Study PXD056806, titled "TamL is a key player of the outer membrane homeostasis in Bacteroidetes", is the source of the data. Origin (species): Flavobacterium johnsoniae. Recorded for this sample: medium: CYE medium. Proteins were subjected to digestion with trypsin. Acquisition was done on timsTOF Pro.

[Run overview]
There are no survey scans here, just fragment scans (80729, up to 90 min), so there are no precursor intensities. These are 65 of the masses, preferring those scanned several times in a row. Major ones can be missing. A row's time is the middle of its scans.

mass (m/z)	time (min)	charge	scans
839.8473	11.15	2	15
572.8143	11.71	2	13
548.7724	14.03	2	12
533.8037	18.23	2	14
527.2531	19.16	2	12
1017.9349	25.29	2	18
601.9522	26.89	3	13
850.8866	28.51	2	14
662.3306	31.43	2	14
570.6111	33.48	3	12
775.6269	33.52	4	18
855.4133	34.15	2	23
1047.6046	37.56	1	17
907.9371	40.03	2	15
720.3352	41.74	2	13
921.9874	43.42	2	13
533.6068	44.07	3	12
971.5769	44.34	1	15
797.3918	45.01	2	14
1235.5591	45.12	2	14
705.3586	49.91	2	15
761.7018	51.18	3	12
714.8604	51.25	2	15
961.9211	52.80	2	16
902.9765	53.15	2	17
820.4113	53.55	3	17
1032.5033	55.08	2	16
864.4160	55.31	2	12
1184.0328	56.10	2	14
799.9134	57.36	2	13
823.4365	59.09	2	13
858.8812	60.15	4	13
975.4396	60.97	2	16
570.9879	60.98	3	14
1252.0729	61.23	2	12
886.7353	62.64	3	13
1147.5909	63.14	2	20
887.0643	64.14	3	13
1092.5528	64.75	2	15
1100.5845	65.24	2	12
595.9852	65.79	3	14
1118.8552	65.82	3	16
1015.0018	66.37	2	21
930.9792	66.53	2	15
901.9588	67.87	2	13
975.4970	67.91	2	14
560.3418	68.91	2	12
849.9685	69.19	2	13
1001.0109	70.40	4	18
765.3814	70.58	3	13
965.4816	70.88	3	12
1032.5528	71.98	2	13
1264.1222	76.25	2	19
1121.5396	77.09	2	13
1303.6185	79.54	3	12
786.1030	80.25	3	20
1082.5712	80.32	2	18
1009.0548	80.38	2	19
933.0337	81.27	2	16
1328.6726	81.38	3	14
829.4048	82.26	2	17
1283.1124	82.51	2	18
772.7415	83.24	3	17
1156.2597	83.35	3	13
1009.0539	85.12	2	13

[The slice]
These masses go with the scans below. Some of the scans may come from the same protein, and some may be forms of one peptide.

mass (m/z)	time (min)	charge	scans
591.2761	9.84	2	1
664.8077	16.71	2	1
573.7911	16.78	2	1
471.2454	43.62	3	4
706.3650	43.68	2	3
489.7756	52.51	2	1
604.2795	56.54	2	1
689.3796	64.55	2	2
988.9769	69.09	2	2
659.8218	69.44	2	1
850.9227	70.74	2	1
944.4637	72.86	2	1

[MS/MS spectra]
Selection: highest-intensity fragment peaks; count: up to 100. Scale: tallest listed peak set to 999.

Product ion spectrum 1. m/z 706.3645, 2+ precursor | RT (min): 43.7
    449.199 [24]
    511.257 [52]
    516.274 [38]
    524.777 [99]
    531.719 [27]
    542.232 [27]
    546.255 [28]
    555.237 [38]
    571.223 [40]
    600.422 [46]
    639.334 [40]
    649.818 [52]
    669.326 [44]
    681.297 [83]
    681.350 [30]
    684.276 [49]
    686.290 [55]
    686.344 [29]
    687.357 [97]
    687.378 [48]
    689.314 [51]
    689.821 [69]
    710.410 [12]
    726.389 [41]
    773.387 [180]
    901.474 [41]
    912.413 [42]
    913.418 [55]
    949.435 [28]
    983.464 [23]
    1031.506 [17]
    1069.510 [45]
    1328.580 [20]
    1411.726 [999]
Top candidate: ISYFKSPDEIGR (0.90)
Source protein: Metallophosphoesterase (Fjoh_4929, A5FA43)
Labelled peaks: {"b4": 511.26, "y9^2": 524.78, "y11^2": 649.82, "y6-NH3": 669.33, "y6": 686.34, "b6": 726.39, "y7": 773.39, "y8": 901.47, "y9-NH3": 1031.51, "precursor": 1411.73}

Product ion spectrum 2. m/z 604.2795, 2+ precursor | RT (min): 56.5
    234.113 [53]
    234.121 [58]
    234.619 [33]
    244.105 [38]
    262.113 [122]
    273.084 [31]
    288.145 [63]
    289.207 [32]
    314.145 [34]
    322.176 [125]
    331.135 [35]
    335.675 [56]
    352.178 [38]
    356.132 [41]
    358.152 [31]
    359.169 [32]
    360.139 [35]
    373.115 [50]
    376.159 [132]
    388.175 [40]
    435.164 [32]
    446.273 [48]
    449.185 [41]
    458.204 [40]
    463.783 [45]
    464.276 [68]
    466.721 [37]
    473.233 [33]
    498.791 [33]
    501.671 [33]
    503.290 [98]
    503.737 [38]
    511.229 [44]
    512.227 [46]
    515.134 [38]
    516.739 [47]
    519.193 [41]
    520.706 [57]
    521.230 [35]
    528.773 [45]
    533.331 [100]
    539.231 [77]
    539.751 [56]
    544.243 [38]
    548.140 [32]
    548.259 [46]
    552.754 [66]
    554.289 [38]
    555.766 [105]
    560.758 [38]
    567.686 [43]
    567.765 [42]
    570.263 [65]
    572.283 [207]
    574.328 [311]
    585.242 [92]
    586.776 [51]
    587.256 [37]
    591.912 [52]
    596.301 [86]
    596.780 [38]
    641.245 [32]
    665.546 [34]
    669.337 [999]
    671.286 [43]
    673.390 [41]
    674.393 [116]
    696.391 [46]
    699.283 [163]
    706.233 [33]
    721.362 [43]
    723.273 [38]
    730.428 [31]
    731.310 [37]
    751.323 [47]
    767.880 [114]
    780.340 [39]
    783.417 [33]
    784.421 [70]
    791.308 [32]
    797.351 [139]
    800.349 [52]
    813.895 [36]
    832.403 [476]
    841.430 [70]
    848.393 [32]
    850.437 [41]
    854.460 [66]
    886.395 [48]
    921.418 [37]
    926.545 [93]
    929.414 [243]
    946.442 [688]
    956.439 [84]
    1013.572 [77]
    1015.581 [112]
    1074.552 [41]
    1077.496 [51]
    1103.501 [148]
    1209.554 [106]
Top candidate: NFNYPYFSR (0.99)
Source protein: D-alanyl-lipoteichoic acid acyltransferase DltB, MBOAT superfamily (SAMN05444388_103291, A0A1M5L0Z0)
Labelled peaks: {"a2": 234.12, "b2-H2O": 244.11, "b3-H2O": 358.15, "b3": 376.16, "a4": 511.23, "b4": 539.23, "y4": 572.28, "y5": 669.34, "y6": 832.40, "y7-NH3": 929.41, "y7": 946.44}

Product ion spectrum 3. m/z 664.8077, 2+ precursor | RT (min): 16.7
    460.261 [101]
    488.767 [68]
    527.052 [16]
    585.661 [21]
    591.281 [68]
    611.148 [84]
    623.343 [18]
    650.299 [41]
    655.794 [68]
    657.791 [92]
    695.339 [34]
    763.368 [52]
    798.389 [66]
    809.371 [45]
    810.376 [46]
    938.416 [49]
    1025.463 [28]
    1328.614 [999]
Top candidate: FDKENYVEER (0.99)
Source protein: Proline-specific endopeptidase (Fjoh_2556, A5FGU1)
Labelled peaks: {"y9^2": 591.28, "precursor-H2O^2": 655.79, "y5": 695.34, "y6": 809.37, "y6 13C": 810.38, "y7": 938.42, "b8": 1025.46, "precursor": 1328.61}

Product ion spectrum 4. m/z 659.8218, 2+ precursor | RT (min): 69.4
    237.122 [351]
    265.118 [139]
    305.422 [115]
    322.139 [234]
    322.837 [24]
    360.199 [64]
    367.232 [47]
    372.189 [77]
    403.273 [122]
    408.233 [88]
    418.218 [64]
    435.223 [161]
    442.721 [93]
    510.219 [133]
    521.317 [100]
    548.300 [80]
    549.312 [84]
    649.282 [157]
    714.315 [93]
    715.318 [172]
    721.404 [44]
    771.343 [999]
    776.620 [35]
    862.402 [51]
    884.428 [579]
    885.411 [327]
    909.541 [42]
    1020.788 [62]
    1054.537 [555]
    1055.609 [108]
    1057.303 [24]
Top candidate: TYGILGGFDYGR (0.85); alternatively none of these (0.15)
Source protein: Metallophosphoesterase (Fjoh_4929, A5FA43)
Labelled peaks: {"a2": 237.12, "b2": 265.12, "b3": 322.14, "b4": 435.22, "y8^2": 442.72, "b5": 548.30, "y6": 714.32, "y7": 771.34, "y8": 884.43, "y10": 1054.54}

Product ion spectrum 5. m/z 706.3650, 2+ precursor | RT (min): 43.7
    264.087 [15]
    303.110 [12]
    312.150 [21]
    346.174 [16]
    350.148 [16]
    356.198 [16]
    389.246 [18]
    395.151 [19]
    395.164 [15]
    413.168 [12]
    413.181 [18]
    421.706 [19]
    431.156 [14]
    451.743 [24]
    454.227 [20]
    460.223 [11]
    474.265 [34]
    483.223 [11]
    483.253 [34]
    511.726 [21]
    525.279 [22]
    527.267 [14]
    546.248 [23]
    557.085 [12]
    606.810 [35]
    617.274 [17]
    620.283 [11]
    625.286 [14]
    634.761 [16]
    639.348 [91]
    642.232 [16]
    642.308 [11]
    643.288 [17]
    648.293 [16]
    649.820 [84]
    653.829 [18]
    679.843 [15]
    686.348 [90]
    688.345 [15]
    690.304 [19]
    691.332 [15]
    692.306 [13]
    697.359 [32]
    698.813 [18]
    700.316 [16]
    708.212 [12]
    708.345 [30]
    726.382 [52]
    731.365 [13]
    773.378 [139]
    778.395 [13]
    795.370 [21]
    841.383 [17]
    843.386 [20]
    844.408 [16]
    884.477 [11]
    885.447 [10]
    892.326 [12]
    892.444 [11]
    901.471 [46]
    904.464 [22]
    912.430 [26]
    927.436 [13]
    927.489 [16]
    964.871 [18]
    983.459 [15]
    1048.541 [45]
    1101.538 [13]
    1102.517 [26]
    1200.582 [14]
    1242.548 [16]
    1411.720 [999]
Same precursor as scan 1 and at about the same time. The peaks in common include scan 1's b6, y6, y7, y8 and y11^2.
Top candidate: ISYFKSPDEIGR (0.99)
Source protein: Metallophosphoesterase (Fjoh_4929, A5FA43)
Labelled peaks: {"b3-H2O": 346.17, "y4": 474.27, "b5": 639.35, "y11^2": 649.82, "y6": 686.35, "precursor-H2O^2": 697.36, "b6": 726.38, "y7": 773.38, "y8": 901.47, "y9": 1048.54, "precursor": 1411.72}

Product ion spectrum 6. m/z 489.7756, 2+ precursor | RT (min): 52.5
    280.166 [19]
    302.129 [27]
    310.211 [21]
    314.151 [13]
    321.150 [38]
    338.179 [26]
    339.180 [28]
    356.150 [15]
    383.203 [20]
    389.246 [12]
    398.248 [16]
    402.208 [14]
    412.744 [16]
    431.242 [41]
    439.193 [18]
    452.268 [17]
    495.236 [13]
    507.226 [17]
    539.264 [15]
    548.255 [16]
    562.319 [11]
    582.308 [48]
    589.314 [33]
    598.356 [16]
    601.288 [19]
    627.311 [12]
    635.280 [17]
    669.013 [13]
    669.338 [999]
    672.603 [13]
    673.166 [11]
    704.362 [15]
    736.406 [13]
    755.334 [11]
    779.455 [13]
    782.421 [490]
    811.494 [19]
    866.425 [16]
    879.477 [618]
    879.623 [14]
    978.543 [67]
Top candidate: VPISMIYR (0.99)
Source protein: Proline-specific endopeptidase (Fjoh_2556, A5FGU1)
Labelled peaks: {"b3": 310.21, "y2-NH3": 321.15, "y2": 338.18, "y6-NH3^2": 383.20, "y7-H2O^2": 431.24, "y4": 582.31, "y5": 669.34, "y6": 782.42, "y7": 879.48, "precursor": 978.54}

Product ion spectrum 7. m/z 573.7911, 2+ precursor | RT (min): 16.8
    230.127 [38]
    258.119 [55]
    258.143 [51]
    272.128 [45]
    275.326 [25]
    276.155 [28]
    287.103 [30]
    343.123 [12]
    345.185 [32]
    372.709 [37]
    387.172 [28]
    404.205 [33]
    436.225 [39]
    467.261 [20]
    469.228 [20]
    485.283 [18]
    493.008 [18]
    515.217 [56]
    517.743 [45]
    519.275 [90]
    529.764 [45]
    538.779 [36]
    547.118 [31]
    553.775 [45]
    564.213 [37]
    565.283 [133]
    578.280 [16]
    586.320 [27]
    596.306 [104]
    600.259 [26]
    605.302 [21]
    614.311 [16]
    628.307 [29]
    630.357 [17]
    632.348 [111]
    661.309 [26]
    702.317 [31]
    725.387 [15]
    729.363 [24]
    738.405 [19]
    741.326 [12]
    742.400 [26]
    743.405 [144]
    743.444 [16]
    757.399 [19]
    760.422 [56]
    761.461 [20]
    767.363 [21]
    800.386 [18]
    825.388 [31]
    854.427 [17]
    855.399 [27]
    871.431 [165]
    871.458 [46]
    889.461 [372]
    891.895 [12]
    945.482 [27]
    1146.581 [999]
Top candidate: AWEQIKDEK (0.99)
Source protein: Hypothetical lipoprotein (Fjoh_4082, A5FCI3)
Labelled peaks: {"a2": 230.13, "b2": 258.12, "y2-H2O": 258.14, "y2": 276.16, "b3": 387.17, "b7^2": 436.23, "b4": 515.22, "y4": 519.28, "y8-NH3^2": 529.76, "precursor-NH3^2": 565.28, "b5": 628.31, "b6-H2O": 738.41, "y6-H2O": 742.40, "y6-NH3": 743.41, "y6": 760.42, "b7": 871.43, "y7-H2O": 871.46, "y7": 889.46, "precursor": 1146.58}

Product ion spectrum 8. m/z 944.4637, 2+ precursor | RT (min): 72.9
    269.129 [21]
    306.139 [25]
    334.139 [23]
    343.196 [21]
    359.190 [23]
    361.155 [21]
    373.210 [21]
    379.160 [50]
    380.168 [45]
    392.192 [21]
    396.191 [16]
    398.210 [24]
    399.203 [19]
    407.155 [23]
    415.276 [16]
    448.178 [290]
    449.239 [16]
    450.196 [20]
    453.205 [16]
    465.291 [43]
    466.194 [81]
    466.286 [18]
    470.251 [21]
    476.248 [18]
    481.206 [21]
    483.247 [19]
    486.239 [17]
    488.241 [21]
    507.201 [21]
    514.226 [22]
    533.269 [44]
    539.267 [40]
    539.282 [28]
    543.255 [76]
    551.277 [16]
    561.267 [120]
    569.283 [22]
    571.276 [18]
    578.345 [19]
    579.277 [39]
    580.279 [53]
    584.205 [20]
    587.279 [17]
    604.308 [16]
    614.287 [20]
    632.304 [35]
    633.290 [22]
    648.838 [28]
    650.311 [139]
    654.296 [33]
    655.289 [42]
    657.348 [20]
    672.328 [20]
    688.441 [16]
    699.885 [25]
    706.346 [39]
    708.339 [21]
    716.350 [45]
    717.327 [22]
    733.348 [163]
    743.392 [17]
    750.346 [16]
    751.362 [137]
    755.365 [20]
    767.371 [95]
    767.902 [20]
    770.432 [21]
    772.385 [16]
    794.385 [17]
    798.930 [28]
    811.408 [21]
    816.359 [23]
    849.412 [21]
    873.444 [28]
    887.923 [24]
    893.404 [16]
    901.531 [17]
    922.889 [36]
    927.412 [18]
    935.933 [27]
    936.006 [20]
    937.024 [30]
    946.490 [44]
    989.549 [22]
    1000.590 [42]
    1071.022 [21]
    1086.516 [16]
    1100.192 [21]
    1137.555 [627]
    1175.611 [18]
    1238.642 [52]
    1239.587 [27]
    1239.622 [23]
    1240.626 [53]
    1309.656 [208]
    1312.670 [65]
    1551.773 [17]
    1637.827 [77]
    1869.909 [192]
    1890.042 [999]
Top candidate: SYQSLATPSSVIDFNMK (0.99)
Source protein: Proline-specific endopeptidase (Fjoh_2556, A5FGU1)
Labelled peaks: {"b3-H2O": 361.16, "int. SLAT": 373.21, "b3": 379.16, "y3": 392.19, "b4-H2O": 448.18, "b4": 466.19, "y4": 539.27, "b5-H2O": 561.27, "y10^2": 569.28, "b5": 579.28, "b6-H2O": 632.30, "b6-NH3": 633.29, "b6": 650.31, "y5": 654.30, "b7-H2O": 733.35, "y6-NH3": 750.35, "b7": 751.36, "y6": 767.37, "y7-NH3": 849.41, "precursor-NH3^2": 935.93, "y10": 1137.56, "y12": 1309.66, "y15": 1637.83}

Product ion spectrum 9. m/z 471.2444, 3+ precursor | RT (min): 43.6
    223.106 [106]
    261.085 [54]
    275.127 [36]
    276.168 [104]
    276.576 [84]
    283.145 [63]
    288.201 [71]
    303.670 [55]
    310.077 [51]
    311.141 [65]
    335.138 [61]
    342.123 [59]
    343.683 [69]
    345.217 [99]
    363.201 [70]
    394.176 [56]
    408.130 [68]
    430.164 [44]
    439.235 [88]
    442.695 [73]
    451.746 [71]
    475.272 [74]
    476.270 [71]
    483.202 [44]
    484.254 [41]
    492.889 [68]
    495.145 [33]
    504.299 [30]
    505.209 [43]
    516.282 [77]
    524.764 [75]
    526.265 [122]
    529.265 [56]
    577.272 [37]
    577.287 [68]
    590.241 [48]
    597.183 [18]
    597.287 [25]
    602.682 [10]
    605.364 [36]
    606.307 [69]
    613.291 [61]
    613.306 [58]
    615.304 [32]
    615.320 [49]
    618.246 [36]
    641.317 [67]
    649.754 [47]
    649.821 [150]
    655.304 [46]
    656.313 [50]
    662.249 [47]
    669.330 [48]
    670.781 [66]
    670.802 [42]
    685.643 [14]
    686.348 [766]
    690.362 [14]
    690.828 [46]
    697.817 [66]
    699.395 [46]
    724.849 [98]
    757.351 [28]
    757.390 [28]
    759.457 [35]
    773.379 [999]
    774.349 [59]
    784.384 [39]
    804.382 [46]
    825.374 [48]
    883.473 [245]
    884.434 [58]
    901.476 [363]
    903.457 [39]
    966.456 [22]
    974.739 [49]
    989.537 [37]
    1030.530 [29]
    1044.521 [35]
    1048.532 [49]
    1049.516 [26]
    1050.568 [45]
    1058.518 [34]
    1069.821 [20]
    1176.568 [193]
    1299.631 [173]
The same neutral mass as scan 1, in a different charge state and at about the same time. The peaks in common include scan 1's y6, y7, y8 and y11^2.
Top candidate: ISYFKSPDEIGR (0.99)
Source protein: Metallophosphoesterase (Fjoh_4929, A5FA43)
Labelled peaks: {"int. YF-CO": 283.15, "int. YF": 311.14, "y6^2": 343.68, "int. FKS": 363.20, "int. YFK": 439.24, "int. SYFK": 526.27, "y10^2": 606.31, "y11-NH3^2": 641.32, "y11^2": 649.82, "y6-NH3": 669.33, "y6": 686.35, "y7": 773.38, "y8-H2O": 883.47, "y8": 901.48, "y9-H2O": 1030.53, "y9": 1048.53}

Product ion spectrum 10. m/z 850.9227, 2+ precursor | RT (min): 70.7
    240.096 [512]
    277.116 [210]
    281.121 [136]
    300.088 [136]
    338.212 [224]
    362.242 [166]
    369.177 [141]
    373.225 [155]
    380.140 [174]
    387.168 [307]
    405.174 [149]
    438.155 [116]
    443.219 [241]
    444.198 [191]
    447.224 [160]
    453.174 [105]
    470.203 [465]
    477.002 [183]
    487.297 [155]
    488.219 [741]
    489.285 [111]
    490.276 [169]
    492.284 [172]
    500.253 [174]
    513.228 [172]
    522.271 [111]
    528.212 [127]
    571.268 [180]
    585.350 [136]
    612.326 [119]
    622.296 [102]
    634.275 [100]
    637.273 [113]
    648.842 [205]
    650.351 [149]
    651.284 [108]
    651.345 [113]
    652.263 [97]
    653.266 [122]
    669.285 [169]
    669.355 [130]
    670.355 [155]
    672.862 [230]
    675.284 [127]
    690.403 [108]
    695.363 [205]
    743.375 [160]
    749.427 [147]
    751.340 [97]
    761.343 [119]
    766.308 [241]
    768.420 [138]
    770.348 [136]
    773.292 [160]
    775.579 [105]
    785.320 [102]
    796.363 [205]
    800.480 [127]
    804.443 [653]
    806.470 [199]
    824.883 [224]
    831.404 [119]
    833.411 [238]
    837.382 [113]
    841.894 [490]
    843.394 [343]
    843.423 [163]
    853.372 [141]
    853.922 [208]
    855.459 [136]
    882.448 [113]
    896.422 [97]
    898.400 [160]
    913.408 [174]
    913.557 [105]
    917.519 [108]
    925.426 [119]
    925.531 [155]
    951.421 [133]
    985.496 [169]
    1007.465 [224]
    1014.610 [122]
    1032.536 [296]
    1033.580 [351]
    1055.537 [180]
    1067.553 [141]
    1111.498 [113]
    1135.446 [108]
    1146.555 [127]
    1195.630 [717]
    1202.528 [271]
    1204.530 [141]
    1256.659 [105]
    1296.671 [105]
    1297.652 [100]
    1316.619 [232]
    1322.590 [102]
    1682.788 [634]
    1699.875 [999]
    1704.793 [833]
Top candidate: EQFTYDINSIETLK (0.90)
Source protein: LysR family transcriptional regulator, hydrogen peroxide-inducible genes activator (SAMN05444388_1125, A0A1M5TQW8)
Labelled peaks: {"b2-H2O": 240.10, "b3-H2O": 387.17, "b3": 405.17, "b4-H2O": 488.22, "y5-H2O": 585.35, "y11^2": 648.84, "b5-H2O": 651.28, "b5-NH3": 652.26, "b5": 669.29, "y6": 690.40, "b6-H2O": 766.31, "y7": 804.44, "y8": 917.52, "y10": 1195.63, "y11": 1296.67, "b11-H2O": 1322.59}

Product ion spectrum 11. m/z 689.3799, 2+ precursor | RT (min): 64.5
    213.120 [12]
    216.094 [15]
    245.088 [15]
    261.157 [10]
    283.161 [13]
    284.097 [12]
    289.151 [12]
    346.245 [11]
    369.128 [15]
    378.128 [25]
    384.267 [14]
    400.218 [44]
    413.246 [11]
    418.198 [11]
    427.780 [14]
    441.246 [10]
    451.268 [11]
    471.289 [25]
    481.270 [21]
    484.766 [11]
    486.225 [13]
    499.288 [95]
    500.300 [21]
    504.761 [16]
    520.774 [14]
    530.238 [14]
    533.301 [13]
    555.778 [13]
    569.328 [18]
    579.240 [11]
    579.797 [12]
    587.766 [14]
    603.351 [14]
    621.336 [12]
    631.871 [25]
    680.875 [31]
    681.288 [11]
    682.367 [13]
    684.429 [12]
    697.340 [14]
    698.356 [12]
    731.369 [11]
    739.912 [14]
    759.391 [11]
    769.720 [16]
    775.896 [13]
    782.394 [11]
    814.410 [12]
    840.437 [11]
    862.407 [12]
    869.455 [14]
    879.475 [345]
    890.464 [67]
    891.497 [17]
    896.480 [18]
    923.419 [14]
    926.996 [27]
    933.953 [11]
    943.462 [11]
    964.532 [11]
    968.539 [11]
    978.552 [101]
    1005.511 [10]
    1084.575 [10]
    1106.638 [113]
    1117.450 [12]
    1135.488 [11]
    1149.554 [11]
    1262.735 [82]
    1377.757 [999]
Top candidate: DGVKVPISMIYR (0.99)
Source protein: Proline-specific endopeptidase (Fjoh_2556, A5FGU1)
Labelled peaks: {"b4": 400.22, "y3": 451.27, "a5": 471.29, "b5-H2O": 481.27, "b5": 499.29, "y10^2": 603.35, "y11^2": 631.87, "precursor-NH3^2": 680.88, "y7": 879.48, "y8": 978.55, "y9": 1106.64, "y11": 1262.74, "precursor": 1377.76}

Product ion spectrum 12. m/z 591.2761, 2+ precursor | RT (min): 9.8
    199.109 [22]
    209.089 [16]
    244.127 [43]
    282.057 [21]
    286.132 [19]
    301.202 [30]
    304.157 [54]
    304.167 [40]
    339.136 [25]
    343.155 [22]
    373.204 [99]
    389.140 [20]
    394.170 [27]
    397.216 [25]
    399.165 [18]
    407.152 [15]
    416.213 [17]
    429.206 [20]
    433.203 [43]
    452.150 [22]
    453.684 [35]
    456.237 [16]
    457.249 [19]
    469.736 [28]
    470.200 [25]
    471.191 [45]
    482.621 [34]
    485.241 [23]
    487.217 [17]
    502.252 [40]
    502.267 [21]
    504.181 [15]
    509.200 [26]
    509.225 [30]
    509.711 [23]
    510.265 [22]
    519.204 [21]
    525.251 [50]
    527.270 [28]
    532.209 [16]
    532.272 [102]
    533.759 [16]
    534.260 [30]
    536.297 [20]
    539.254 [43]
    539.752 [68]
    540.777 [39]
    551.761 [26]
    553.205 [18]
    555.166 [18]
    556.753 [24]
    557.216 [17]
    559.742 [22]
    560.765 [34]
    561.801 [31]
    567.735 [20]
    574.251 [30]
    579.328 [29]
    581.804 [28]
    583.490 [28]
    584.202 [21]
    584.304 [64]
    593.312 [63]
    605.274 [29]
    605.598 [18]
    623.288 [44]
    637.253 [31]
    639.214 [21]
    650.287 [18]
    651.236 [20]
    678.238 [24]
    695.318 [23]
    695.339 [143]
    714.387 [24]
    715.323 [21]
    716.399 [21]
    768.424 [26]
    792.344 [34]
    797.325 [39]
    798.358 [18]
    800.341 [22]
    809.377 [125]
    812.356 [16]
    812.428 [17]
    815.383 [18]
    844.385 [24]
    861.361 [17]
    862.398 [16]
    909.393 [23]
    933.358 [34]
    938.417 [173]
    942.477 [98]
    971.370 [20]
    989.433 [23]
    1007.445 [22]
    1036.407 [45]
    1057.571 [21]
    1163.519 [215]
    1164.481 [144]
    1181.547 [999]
Compared with scan 3, the neutral mass is about 147.06 Da lighter. The peaks in common include scan 3's y5, y6 and y7.
Top candidate: DKENYVEER (0.99)
Source protein: Proline-specific endopeptidase (Fjoh_2556, A5FGU1)
Labelled peaks: {"b2": 244.13, "y2": 304.16, "y3": 433.20, "b4": 487.22, "y8-NH3^2": 525.25, "y4": 532.27, "y8^2": 533.76, "b5": 650.29, "y5": 695.34, "y6-NH3": 792.34, "y6": 809.38, "b7-NH3": 861.36, "y7": 938.42, "b8-H2O": 989.43, "b8": 1007.45, "precursor": 1181.55}

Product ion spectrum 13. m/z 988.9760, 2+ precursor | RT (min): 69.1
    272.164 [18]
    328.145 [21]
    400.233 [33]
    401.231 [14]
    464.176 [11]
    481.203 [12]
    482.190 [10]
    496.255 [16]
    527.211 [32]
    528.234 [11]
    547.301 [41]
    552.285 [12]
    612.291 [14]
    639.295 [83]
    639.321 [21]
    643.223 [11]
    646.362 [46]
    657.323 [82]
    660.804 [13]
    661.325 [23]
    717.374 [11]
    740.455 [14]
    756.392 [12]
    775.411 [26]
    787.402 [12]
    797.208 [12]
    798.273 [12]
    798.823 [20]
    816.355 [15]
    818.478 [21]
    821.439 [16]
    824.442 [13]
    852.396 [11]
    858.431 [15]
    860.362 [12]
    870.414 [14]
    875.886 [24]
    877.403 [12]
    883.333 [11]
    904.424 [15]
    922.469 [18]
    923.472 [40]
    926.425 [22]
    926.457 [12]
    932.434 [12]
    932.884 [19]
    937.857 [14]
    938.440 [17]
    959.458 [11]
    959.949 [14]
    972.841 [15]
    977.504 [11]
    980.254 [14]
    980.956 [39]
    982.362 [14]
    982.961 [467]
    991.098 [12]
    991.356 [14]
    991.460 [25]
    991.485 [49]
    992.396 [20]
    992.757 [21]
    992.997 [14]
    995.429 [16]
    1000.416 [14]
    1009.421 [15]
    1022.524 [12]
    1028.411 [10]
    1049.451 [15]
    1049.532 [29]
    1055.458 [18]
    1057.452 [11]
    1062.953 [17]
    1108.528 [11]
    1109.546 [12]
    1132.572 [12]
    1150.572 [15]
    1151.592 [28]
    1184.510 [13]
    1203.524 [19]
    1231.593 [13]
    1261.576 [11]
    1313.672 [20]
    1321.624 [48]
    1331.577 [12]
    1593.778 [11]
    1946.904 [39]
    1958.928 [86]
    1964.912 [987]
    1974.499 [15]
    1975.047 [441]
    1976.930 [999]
Top candidate: ILNSDNPDGEFEVFQPR (0.90)
Source protein: Proline-specific endopeptidase (Fjoh_2556, A5FGU1)
Labelled peaks: {"y3": 400.23, "y4": 547.30, "y10^2": 612.29, "b6-H2O": 639.32, "y5": 646.36, "b6": 657.32, "y11^2": 660.80, "y6": 775.41, "y15^2": 875.89, "y7": 922.47, "b9": 926.43, "y16^2": 932.43, "b10": 1055.46, "y9": 1108.53, "b11-H2O": 1184.51, "b12": 1331.58, "precursor": 1976.93}

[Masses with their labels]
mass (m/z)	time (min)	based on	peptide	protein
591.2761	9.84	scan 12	DKENYVEER	Proline-specific endopeptidase (A5FGU1)
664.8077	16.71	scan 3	FDKENYVEER	Proline-specific endopeptidase (A5FGU1)
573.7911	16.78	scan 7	AWEQIKDEK	Hypothetical lipoprotein (A5FCI3)
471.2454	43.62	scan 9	ISYFKSPDEIGR	Metallophosphoesterase (A5FA43)
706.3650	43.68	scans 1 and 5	ISYFKSPDEIGR	Metallophosphoesterase (A5FA43)
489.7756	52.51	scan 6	VPISMIYR	Proline-specific endopeptidase (A5FGU1)
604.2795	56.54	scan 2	NFNYPYFSR	D-alanyl-lipoteichoic acid acyltransferase DltB, MBOAT superfamily (A0A1M5L0Z0)
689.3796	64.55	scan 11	DGVKVPISMIYR	Proline-specific endopeptidase (A5FGU1)
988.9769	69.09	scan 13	ILNSDNPDGEFEVFQPR	Proline-specific endopeptidase (A5FGU1)
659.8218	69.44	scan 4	TYGILGGFDYGR	Metallophosphoesterase (A5FA43)
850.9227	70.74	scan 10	EQFTYDINSIETLK	LysR family transcriptional regulator, hydrogen peroxide-inducible genes activator (A0A1M5TQW8)
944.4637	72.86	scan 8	SYQSLATPSSVIDFNMK	Proline-specific endopeptidase (A5FGU1)

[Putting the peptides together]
- Scans 1, 4, 5 and 9: 2 peptides of Metallophosphoesterase (Fjoh_4929, A5FA43). These scans cover residues 1181-1192 and 1223-1234 of its 1243 residues.
- Scans 3, 6, 8, 11, 12 and 13: 6 peptides of Proline-specific endopeptidase (Fjoh_2556, A5FGU1). These scans cover residues 252-268, 382-398, 415-424 and 431-442 of its 686 residues.